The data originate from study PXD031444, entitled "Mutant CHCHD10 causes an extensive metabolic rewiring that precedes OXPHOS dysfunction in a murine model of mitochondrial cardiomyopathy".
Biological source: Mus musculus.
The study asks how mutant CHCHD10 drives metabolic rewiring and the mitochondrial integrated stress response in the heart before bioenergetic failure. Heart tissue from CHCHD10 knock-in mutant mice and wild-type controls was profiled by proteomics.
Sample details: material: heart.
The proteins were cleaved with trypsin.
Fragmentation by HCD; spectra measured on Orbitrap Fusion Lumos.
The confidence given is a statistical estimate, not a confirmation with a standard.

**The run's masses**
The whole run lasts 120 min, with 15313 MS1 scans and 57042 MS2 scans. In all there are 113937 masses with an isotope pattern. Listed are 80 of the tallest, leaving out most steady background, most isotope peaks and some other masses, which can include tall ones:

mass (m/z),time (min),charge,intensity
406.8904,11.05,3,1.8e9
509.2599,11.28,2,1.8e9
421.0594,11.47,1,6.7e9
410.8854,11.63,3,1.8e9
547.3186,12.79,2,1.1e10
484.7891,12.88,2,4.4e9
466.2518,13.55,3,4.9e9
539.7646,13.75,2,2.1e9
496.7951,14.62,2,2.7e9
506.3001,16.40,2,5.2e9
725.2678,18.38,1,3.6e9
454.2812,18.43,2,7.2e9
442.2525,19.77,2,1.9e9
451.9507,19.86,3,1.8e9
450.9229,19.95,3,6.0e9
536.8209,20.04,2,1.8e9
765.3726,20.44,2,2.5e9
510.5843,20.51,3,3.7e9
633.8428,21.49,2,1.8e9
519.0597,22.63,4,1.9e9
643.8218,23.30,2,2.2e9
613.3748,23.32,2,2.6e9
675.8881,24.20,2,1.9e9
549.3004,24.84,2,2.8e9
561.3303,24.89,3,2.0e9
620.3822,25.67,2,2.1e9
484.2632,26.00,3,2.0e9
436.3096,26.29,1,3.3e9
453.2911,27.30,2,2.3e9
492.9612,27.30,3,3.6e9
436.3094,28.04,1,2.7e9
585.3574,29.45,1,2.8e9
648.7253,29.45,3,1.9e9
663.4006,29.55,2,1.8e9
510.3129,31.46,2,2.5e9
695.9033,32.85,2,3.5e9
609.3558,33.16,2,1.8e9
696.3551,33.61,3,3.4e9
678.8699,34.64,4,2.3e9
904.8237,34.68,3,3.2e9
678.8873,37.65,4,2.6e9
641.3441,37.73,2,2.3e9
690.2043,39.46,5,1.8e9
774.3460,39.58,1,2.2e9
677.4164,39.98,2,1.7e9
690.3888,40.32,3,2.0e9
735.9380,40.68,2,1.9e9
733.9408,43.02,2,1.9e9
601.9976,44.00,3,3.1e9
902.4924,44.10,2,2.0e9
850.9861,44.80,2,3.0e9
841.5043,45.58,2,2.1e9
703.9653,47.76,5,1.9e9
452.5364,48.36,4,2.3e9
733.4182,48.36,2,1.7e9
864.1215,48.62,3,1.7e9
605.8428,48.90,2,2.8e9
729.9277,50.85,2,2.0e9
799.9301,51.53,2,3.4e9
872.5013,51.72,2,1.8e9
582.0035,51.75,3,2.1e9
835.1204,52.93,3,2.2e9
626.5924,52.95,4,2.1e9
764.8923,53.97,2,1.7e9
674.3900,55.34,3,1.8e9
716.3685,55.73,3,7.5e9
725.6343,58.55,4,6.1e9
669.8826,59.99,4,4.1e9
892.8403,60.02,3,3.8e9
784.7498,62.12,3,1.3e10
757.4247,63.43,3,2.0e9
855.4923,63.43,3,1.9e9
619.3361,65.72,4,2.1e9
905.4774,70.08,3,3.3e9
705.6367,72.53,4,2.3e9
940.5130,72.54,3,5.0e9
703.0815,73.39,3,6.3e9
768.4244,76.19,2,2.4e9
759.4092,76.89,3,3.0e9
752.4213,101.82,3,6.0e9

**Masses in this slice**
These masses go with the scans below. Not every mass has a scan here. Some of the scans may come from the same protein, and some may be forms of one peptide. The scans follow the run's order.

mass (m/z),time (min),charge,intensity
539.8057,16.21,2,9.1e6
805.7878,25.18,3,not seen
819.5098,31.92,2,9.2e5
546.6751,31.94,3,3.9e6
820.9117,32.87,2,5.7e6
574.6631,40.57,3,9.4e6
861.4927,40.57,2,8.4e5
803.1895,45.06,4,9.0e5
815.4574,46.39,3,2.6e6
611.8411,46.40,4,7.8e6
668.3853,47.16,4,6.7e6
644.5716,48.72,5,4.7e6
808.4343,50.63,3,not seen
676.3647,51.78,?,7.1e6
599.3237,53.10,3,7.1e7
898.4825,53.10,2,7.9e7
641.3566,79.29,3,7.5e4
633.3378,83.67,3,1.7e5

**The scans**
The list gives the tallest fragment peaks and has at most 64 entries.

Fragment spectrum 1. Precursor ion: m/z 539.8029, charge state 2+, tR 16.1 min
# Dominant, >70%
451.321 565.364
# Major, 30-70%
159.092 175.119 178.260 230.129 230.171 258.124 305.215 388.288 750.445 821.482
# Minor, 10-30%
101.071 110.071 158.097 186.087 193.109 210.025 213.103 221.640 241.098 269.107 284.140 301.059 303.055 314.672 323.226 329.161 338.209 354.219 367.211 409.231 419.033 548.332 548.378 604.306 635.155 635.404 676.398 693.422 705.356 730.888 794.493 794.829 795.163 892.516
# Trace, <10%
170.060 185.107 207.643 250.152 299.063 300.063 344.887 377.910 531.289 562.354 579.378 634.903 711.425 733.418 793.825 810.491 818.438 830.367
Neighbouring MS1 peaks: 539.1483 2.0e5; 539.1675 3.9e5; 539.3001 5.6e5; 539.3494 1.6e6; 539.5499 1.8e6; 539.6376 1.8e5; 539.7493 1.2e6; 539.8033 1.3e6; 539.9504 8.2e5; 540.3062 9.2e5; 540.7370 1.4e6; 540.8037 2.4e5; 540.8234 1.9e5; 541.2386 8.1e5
Assignment: WAAGQNK[TMTpro]
Chance of being right: 99%
Source protein: Endothelial differentiation-related factor 1 (Edf1, Q9JMG1)
Peaks accounted for: imm(Q) = 101.071; imm(W) = 159.092; GQ internal = 186.087; a2 = 230.129; b2 = 258.124; intact tag = 305.215; b3 = 329.161; y4-NH3++ = 367.211; y1 = 451.321; p-NH3++ = 531.289; y2-NH3 = 548.332; y2 = 565.364; y3-NH3 = 676.398; y3 = 693.422; y4-NH3 = 733.418; y4 = 750.445; y5 = 821.482; y6 = 892.516

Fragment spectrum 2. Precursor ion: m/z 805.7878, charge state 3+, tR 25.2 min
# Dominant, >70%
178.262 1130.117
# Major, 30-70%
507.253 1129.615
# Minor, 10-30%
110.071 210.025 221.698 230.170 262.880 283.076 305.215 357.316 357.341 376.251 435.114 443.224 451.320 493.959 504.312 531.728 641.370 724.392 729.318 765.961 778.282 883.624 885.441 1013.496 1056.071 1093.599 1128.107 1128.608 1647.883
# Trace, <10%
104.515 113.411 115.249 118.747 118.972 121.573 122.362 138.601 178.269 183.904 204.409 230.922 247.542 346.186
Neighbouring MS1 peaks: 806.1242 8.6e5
Assignment: [TMTpro]-AQHEDQVEQYK[TMTpro]K[TMTpro]
Chance of being right: 99%
Source protein: Prelamin-A/C (Lmna, P48678)
Peaks accounted for: imm(H) = 110.071; intact tag = 305.215; b1 = 376.251; b5++ = 443.224; y1 = 451.320; b2 = 504.312; b6++ = 507.253; b3 = 641.370; y7++ = 765.961; y2 = 883.624; b5 = 885.441; b6 = 1013.496

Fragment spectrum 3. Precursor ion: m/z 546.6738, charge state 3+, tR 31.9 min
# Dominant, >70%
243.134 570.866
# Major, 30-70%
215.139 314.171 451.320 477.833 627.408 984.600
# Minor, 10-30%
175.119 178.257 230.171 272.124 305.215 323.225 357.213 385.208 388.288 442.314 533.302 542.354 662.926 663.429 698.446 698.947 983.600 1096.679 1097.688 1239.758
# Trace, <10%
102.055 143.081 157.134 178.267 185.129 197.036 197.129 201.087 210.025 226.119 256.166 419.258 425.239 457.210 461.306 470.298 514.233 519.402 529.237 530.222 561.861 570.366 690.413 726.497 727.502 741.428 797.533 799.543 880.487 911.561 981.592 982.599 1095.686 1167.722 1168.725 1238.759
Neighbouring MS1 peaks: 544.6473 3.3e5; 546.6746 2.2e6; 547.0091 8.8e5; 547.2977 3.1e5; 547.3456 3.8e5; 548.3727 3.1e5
Assignment: LEAALGEAK[TMTpro]K[TMTpro]
Chance of being right: 99%
Source protein: Prelamin-A/C (Lmna, P48678)
Peaks accounted for: imm(E) = 102.055; AA internal = 143.081; AL-CO internal = 157.134; AL internal = 185.129; EA internal = 201.087; a2 = 215.139; b2 = 243.134; AAL internal = 256.166; EAA internal = 272.124; intact tag = 305.215; b3 = 314.171; a4 = 357.213; b4 = 385.208; y2++ = 442.314; y1 = 451.320; y3++ = 477.833; y4++ = 542.354; y5-H2O++ = 561.861; y5++ = 570.866; y6++ = 627.408; y7++ = 662.926; y7++ isotope = 663.429; GEAK[TMTpro] internal = 690.413; y8++ = 698.446; y8++ isotope = 698.947

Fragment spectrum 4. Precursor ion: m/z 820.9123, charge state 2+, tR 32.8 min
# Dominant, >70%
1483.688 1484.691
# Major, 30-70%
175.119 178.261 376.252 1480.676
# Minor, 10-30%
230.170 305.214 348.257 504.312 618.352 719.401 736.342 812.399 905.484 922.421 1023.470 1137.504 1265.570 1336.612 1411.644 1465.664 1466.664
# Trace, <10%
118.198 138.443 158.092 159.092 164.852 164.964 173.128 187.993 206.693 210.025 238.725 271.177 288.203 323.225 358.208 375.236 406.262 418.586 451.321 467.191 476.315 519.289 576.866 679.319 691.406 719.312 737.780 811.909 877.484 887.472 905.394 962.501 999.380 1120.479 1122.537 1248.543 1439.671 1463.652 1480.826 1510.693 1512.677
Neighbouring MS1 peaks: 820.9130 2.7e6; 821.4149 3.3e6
Assignment: [TMTpro]-AQNTWGC[Carbamidomethyl]GSSLR
Chance of being right: 99%
Source protein: Prelamin-A/C (Lmna, P48678)
Peaks accounted for: y1-NH3 = 158.092; imm(W) = 159.092; y1 = 175.119; y2-NH3 = 271.177; y2 = 288.203; intact tag = 305.214; a1 = 348.257; y3-NH3 = 358.208; y3 = 375.236; b1 = 376.252; a2 = 476.315; b2 = 504.312; y5 = 519.289; b3 = 618.352; y6 = 679.319; a4 = 691.406; y7-NH3 = 719.312; b4 = 719.401; y7 = 736.342; p-H2O++ = 811.909; p-NH3++ = 812.399; a5 = 877.484; b5-H2O = 887.472; y8-NH3 = 905.394; b5 = 905.484; y8 = 922.421; b6 = 962.501; y9 = 1023.470; y10-NH3 = 1120.479; b7 = 1122.537; y10 = 1137.504; y11-NH3 = 1248.543; y11 = 1265.570

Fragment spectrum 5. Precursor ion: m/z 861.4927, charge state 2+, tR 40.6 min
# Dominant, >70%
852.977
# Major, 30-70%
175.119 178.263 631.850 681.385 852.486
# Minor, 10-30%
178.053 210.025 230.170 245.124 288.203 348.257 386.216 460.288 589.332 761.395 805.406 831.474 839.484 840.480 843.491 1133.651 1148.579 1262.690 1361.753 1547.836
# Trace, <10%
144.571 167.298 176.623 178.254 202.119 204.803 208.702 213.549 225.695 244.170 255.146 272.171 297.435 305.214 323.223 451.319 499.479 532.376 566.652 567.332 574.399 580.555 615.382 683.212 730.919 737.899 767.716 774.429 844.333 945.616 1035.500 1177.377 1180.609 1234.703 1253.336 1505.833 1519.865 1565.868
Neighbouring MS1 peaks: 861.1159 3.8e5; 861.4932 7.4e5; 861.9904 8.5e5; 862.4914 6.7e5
Assignment: [TMTpro]-LRITESEEVVSR
Chance of being right: 99%
Source protein: Prelamin-A/C (Lmna, P48678)
Peaks accounted for: y1 = 175.119; y2-NH3 = 245.124; intact tag = 305.214; y4 = 460.288; b7++ = 567.332; b2 = 574.399; y5 = 589.332; b8++ = 631.850; b9++ = 681.385; b10++ = 730.919; b11++ = 774.429; y7 = 805.406; p-H2O++ = 852.486; p-NH3++ = 852.977; y9 = 1035.500; b7 = 1133.651; y10 = 1148.579; a8 = 1234.703; b8 = 1262.690; b9 = 1361.753

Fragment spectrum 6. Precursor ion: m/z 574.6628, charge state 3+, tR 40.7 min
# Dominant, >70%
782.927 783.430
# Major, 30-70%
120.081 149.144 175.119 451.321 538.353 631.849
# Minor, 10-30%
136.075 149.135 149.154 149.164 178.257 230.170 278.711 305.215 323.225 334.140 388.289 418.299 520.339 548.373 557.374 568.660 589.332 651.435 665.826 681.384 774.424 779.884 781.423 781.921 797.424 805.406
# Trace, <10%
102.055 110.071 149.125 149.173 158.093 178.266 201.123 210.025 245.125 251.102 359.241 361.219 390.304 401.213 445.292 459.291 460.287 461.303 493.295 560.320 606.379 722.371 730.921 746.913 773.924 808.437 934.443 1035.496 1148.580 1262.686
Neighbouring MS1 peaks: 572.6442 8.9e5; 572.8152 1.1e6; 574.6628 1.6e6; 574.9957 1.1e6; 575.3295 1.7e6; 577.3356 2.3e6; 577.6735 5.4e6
Same neutral mass as scan 5, in a different charge state and at about the same time. The peaks in common include that scan's b9++, b10++, y1, y4, y5, y7, y9 and y10.
Assignment: [TMTpro]-LRITESEEVVSR
Chance of being right: 99%
Source protein: Prelamin-A/C (Lmna, P48678)
Peaks accounted for: imm(E) = 102.055; y1-NH3 = 158.093; y1 = 175.119; y2-NH3 = 245.125; intact tag = 305.215; y3 = 361.219; a1 = 390.304; b1 = 418.299; b5++ = 459.291; y4 = 460.287; b2-NH3 = 557.374; p-H2O+++ = 568.660; y5 = 589.332; b8++ = 631.849; b9++ = 681.384; b10++ = 730.921; y7 = 805.406; y8 = 934.443; y9 = 1035.496; y10 = 1148.580; b8 = 1262.686

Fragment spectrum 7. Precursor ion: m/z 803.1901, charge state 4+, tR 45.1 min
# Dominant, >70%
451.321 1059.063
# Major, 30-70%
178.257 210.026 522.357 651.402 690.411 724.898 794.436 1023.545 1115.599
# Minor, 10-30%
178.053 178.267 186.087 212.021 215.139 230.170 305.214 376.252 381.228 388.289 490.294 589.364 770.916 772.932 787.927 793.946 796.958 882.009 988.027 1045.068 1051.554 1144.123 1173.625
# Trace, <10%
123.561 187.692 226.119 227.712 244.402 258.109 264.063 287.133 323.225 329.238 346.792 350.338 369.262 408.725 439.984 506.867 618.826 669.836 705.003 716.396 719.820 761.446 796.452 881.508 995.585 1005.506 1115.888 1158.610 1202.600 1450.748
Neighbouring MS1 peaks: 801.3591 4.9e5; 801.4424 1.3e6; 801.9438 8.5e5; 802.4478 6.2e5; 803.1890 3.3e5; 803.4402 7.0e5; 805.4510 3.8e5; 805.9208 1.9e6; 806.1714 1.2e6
Assignment: [TMTpro]-ANVTPQSSSELRPTTTAALGSGQEAK[TMTpro]
Chance of being right: 99%
Source protein: 1-phosphatidylinositol 4,5-bisphosphate phosphodiesterase (Plcb4, Q91UZ1)
Peaks accounted for: GQ internal = 186.087; PQ internal = 226.119; QE internal = 258.109; intact tag = 305.214; b1 = 376.252; y4-H2O++ = 381.228; y1 = 451.321; b2 = 490.294; y2 = 522.357; b3 = 589.364; y3 = 651.402; b4 = 690.411; y4-H2O = 761.446; b12++ = 787.927; b16++ = 988.027; b17++ = 1023.545; b18++ = 1059.063; b19++ = 1115.599; b20++ = 1144.123; b9-H2O = 1158.610

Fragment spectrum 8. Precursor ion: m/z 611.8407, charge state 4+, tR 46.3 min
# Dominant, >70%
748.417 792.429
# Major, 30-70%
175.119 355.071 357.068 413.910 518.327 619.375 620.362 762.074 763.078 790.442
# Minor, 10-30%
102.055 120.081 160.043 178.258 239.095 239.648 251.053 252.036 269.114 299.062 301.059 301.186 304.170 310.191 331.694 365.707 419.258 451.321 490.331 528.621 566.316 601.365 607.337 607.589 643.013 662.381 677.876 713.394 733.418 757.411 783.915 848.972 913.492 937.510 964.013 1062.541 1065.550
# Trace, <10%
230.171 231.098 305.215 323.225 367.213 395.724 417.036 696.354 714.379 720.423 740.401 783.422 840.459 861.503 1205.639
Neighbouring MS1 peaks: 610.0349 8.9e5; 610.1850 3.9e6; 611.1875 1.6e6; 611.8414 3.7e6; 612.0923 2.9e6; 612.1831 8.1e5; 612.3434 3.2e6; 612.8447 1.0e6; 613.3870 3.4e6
Assignment: [TMTpro]-GGVTEISAADK[TMTpro]AEEFRR
Chance of being right: 99%
Source protein: Xaa-Pro aminopeptidase 1 (Xpnpep1, Q6P1B1)
Peaks accounted for: imm(E) = 102.055; imm(F) = 120.081; y1 = 175.119; TE internal = 231.098; y3++ = 239.648; y4++ = 304.170; intact tag = 305.215; y7+++ = 413.910; b2 = 419.258; a3 = 490.331; b3 = 518.327; y11+++ = 528.621; y12+++ = 566.316; b4-H2O = 601.365; y4 = 607.337; p-NH3++++ = 607.589; b4 = 619.375; y7++ = 620.362; y14+++ = 643.013; y8++ = 677.876; y9++ = 713.394; a5 = 720.423; y10-NH3++ = 740.401; b5 = 748.417; b16+++ = 757.411; y11-H2O++ = 783.422; y11-NH3++ = 783.915; y11++ = 792.429; y12-NH3++ = 840.459; y12++ = 848.972; b6 = 861.503; y13++ = 913.492; y14++ = 964.013; b10 = 1205.639

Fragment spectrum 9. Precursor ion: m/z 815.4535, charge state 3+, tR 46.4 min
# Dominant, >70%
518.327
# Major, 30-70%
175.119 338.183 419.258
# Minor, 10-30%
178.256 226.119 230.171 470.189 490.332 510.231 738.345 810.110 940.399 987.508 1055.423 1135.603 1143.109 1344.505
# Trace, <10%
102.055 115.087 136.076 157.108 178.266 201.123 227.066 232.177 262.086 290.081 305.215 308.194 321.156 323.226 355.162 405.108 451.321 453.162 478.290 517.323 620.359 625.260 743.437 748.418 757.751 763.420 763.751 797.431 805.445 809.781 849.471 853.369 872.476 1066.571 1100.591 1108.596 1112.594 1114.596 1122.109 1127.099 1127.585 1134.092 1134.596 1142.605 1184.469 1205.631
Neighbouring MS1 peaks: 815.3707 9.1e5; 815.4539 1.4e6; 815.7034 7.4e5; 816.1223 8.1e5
Same neutral mass as scan 8, at another charge and at about the same time. Shared peaks include that scan's b2, b3, b5, b10, y1 and y7++.
Assignment: [TMTpro]-GGVTEISAADK[TMTpro]AEEFRR
Chance of being right: 90%
Source protein: Xaa-Pro aminopeptidase 1 (Xpnpep1, Q6P1B1)
Peaks accounted for: imm(E) = 102.055; y1-H2O = 157.108; y1 = 175.119; intact tag = 305.215; b2 = 419.258; y3 = 478.290; a3 = 490.332; b3 = 518.327; y7++ = 620.359; b5 = 748.418; p-NH3+++ = 809.781; b16-NH3++ = 1127.099; b10 = 1205.631

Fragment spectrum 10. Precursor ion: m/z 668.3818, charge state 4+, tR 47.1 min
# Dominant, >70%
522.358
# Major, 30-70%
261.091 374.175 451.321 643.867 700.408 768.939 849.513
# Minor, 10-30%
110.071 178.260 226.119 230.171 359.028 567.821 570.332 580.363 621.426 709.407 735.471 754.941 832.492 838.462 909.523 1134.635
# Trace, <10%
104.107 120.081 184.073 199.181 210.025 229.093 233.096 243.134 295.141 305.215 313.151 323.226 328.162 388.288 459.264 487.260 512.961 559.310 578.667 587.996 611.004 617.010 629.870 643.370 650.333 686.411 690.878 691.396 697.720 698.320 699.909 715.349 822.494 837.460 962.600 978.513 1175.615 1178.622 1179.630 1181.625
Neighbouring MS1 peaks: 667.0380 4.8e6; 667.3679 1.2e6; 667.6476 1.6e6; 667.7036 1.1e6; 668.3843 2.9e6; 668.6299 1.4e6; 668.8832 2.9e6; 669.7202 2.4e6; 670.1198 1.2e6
Assignment: [TMTpro]-EGSK[TMTpro]EFIHPQSIEEK[TMTpro]
Chance of being right: 99%
Source protein: Isoform ATE1-2 of Arginyl-tRNA--protein transferase 1 (Ate1, Q9Z2A5-2) (or a close relative)
Peaks accounted for: imm(H) = 110.071; imm(F) = 120.081; PQS-H2O internal = 295.141; intact tag = 305.215; PQS internal = 313.151; y1 = 451.321; b8+++ = 512.961; y7-NH3++ = 559.310; y7++ = 567.821; b5++ = 570.332; y2 = 580.363; b10+++ = 587.996; b11+++ = 617.010; b6++ = 643.867; y3-H2O = 691.396; b13+++ = 697.720; b7++ = 700.408; y3 = 709.407; b8++ = 768.939; y4 = 822.494; y5 = 909.523; y7 = 1134.635

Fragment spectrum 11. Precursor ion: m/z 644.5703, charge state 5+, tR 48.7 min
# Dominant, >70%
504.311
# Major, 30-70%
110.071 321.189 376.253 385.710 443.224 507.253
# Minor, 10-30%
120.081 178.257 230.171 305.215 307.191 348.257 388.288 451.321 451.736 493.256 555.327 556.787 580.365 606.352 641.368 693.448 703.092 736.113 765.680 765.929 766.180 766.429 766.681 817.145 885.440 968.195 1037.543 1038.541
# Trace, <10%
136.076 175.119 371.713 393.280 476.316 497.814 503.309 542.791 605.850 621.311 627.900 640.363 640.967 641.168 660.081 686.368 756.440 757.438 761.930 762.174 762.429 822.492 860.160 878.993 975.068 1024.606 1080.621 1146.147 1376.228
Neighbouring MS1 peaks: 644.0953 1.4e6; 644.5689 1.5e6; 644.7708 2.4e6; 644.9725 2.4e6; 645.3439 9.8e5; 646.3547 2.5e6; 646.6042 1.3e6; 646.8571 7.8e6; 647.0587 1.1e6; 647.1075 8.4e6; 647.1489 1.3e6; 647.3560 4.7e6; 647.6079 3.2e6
Compared with scan 2, the neutral mass is about 803.47 Da heavier. Recurring here: scan 2's b1, b2, b3, b5, b5++, b6++ and y1.
Assignment: [TMTpro]-AQHEDQVEQYK[TMTpro]K[TMTpro]ELEK[TMTpro]
Chance of being right: 99%
Source protein: Prelamin-A/C (Lmna, P48678)
Peaks accounted for: imm(H) = 110.071; imm(Y) = 136.076; intact tag = 305.215; b3++ = 321.189; a1 = 348.257; b1 = 376.253; b4++ = 385.710; b5++ = 443.224; y1 = 451.321; a2 = 476.316; b2 = 504.311; b6++ = 507.253; b7++ = 556.787; y2 = 580.365; b8++ = 621.311; y5++ = 627.900; p-H2O^5 = 640.967; p-NH3^5 = 641.168; b3 = 641.368; y8+++ = 660.081; y3 = 693.448; y9+++ = 703.092; y10+++ = 736.113; y12+++ = 817.145; y4 = 822.492; y13+++ = 860.160; b5 = 885.440

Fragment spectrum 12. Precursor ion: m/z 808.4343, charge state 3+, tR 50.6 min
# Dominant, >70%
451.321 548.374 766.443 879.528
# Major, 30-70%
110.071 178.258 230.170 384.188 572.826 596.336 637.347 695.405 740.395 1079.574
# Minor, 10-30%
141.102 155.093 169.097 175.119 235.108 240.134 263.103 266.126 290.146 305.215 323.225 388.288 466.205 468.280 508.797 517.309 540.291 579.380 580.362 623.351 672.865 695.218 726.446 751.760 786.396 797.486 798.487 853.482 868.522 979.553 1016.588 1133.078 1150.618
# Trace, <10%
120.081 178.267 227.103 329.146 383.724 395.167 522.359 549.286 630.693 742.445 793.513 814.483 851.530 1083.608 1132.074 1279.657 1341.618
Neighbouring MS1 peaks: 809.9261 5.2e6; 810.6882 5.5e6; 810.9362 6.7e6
Assignment: [TMTpro]-YQVAIHQEAPEIC[Carbamidomethyl]EK[TMTpro]
Chance of being right: 99%
Source protein: Isoform ATE1-2 of Arginyl-tRNA--protein transferase 1 (Ate1, Q9Z2A5-2) (or a close relative)
Peaks accounted for: imm(H) = 110.071; AP-CO internal = 141.102; AP internal = 169.097; PE internal = 227.103; HQ internal = 266.126; intact tag = 305.215; QEA internal = 329.146; HQE internal = 395.167; y1 = 451.321; HQEA internal = 466.205; b1 = 468.280; b6++ = 508.797; y6++ = 540.291; b7++ = 572.826; y2 = 580.362; b2 = 596.336; b8++ = 637.347; b9++ = 672.865; b3 = 695.405; y3 = 740.395; b4 = 766.443; a5 = 851.530; y4 = 853.482; b5 = 879.528; b6 = 1016.588; y6 = 1079.574; y7 = 1150.618; y8 = 1279.657

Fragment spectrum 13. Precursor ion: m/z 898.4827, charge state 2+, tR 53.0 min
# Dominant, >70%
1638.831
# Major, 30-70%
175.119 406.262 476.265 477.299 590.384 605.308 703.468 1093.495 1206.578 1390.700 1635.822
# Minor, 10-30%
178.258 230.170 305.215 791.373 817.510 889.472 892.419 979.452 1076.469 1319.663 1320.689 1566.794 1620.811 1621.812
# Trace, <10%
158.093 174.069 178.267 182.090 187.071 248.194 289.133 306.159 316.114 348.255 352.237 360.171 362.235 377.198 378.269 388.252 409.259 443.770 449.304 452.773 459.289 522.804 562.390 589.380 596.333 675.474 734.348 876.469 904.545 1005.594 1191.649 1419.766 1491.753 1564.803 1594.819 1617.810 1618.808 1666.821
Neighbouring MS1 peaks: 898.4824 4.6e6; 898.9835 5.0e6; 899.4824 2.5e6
Assignment: [TMTpro]-TALINSTGEEVAMR
Chance of being right: 99%
Source protein: Prelamin-A/C (Lmna, P48678)
Peaks accounted for: y1-NH3 = 158.093; y1 = 175.119; GE internal = 187.071; y2-NH3 = 289.133; intact tag = 305.215; y2 = 306.159; GEE internal = 316.114; y3-NH3 = 360.171; y3 = 377.198; a1 = 378.269; b1 = 406.262; a2 = 449.304; b2-H2O = 459.289; y4 = 476.265; b2 = 477.299; a3 = 562.390; b3 = 590.384; y5 = 605.308; a4 = 675.474; b4 = 703.468; y6 = 734.348; y7 = 791.373; b5 = 817.510; p-H2O++ = 889.472; y8 = 892.419; b6 = 904.545; y9 = 979.452; b7 = 1005.594; y10-NH3 = 1076.469; y10 = 1093.495; b9 = 1191.649; y11 = 1206.578; y12 = 1319.663; b10 = 1320.689; y13 = 1390.700; b11 = 1419.766

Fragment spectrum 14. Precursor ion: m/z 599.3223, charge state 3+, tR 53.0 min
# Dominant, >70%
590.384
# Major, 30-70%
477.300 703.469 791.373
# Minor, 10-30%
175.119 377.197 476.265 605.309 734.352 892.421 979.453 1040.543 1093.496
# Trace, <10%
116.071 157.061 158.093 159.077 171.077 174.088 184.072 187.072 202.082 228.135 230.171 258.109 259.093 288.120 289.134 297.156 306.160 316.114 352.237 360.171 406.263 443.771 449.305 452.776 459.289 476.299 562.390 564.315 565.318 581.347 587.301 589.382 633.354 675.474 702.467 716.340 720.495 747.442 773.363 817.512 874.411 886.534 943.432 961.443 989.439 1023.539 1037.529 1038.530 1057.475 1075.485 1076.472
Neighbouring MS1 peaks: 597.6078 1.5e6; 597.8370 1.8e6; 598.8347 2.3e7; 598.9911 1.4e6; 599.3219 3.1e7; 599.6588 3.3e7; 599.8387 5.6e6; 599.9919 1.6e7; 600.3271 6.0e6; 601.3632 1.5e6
The same neutral mass as scan 13, in a different charge state and at about the same time. Shared peaks include scan 13's y3, y4, y5, y6, y7, y8, y9 and y10.
Assignment: [TMTpro]-TALINSTGEEVAMR
Chance of being right: 99%
Source protein: Prelamin-A/C (Lmna, P48678)
Peaks accounted for: y1-NH3 = 158.093; TG internal = 159.077; NS-CO internal = 174.088; y1 = 175.119; NS-H2O internal = 184.072; GE internal = 187.072; NS internal = 202.082; IN internal = 228.135; EE internal = 259.093; TGE internal = 288.120; y2-NH3 = 289.134; y2 = 306.160; GEE internal = 316.114; y3-NH3 = 360.171; y3 = 377.197; b1 = 406.263; a2 = 449.305; b2-H2O = 459.289; y4 = 476.265; b2 = 477.300; a3 = 562.390; y5-H2O = 587.301; b3 = 590.384; y5 = 605.309; a4 = 675.474; b4 = 703.469; y6-H2O = 716.340; y6 = 734.352; y7-H2O = 773.363; y7 = 791.373; b5 = 817.512; y8-H2O = 874.411; b6-H2O = 886.534; y8 = 892.421; y9-H2O = 961.443; y9 = 979.453; y10-H2O = 1075.485; y10-NH3 = 1076.472; y10 = 1093.496

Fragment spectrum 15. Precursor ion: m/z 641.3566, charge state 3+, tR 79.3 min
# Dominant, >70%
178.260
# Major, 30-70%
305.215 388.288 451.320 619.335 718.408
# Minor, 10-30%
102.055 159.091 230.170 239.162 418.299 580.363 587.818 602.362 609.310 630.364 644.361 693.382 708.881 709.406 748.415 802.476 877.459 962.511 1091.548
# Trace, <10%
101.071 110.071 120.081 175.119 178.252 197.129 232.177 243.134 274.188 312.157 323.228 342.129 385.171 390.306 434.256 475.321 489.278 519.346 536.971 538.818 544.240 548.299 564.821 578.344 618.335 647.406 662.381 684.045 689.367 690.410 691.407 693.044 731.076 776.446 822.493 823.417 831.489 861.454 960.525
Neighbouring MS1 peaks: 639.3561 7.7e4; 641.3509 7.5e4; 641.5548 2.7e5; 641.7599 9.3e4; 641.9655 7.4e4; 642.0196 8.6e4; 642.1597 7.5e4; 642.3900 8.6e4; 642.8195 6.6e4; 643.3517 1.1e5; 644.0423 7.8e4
Assignment: [TMTpro]-EGQVLEC[Carbamidomethyl]SLINSIR
Chance of being right: 90%
Source protein: 1-phosphatidylinositol 4,5-bisphosphate phosphodiesterase (Plcb4, Q91UZ1)
Peaks accounted for: imm(Q) = 101.071; imm(E) = 102.055; y1 = 175.119; intact tag = 305.215; b1 = 434.256; y4 = 489.278; y5 = 602.362; b3 = 619.335; a4 = 690.410; b4 = 718.408; y7 = 802.476; b5 = 831.489; b6 = 960.525; y8 = 962.511; y9 = 1091.548

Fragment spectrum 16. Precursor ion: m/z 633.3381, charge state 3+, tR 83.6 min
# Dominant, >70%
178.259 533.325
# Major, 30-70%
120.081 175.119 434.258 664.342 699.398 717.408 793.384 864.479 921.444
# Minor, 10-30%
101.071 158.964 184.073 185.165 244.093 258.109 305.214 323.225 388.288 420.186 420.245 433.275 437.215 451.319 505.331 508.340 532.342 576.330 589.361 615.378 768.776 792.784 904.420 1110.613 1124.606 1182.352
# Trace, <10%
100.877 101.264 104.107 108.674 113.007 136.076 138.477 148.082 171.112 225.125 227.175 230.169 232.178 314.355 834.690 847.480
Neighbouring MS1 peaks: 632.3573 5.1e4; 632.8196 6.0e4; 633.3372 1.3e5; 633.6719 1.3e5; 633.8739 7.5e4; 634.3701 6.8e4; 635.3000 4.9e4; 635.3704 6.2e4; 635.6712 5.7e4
Assignment: [TMTpro]-EVPSFLQEGAVFDR
Chance of being right: 99%
Source protein: 1-phosphatidylinositol 4,5-bisphosphate phosphodiesterase (Plcb4, Q91UZ1)
Peaks accounted for: imm(Q) = 101.071; imm(F) = 120.081; AV internal = 171.112; y1 = 175.119; QE internal = 258.109; intact tag = 305.214; y3-NH3 = 420.186; b1 = 434.258; y3 = 437.215; a2 = 505.331; b2 = 533.325; y6 = 664.342; b4-H2O = 699.398; b4 = 717.408; y7 = 793.384; b5 = 864.479; y8-NH3 = 904.420; y8 = 921.444

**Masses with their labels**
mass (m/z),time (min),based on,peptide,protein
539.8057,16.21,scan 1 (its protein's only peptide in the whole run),WAAGQNK[TMTpro],Edf1 (rests on one peptide)
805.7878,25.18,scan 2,[TMTpro]-AQHEDQVEQYK[TMTpro]K[TMTpro],Lmna
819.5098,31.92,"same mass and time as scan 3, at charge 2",LEAALGEAK[TMTpro]K[TMTpro],Lmna
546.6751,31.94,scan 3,LEAALGEAK[TMTpro]K[TMTpro],Lmna
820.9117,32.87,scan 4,[TMTpro]-AQNTWGC[Carbamidomethyl]GSSLR,Lmna
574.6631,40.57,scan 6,[TMTpro]-LRITESEEVVSR,Lmna
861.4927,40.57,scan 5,[TMTpro]-LRITESEEVVSR,Lmna
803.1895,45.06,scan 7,[TMTpro]-ANVTPQSSSELRPTTTAALGSGQEAK[TMTpro],Plcb4
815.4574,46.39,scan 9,[TMTpro]-GGVTEISAADK[TMTpro]AEEFRR,Xpnpep1
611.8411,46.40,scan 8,[TMTpro]-GGVTEISAADK[TMTpro]AEEFRR,Xpnpep1
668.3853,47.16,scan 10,[TMTpro]-EGSK[TMTpro]EFIHPQSIEEK[TMTpro],Ate1 (or a close relative)
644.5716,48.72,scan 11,[TMTpro]-AQHEDQVEQYK[TMTpro]K[TMTpro]ELEK[TMTpro],Lmna
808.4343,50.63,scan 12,[TMTpro]-YQVAIHQEAPEIC[Carbamidomethyl]EK[TMTpro],Ate1 (or a close relative)
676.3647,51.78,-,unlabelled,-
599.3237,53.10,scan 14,[TMTpro]-TALINSTGEEVAMR,Lmna
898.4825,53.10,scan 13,[TMTpro]-TALINSTGEEVAMR,Lmna
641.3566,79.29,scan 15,[TMTpro]-EGQVLEC[Carbamidomethyl]SLINSIR,Plcb4
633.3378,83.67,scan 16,[TMTpro]-EVPSFLQEGAVFDR,Plcb4

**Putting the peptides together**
- Scans 2, 3, 4, 5, 6, 11, 13 and 14: 6 peptides of Prelamin-A/C (Lmna, P48678). These scans cover residues 61-72, 172-181, 250-265 and 516-541 of its 665 residues.
- Scans 7, 15 and 16: 3 peptides of 1-phosphatidylinositol 4,5-bisphosphate phosphodiesterase (Plcb4, Q91UZ1). These scans cover residues 12-25, 56-69 and 883-908 of its 1175 residues.
- Scans 10 and 12: 2 peptides of Isoform ATE1-2 of Arginyl-tRNA--protein transferase 1 (Ate1, Q9Z2A5-2). These scans cover residues 164-178 and 296-310 of its 516 residues. Each could also come from a close relative.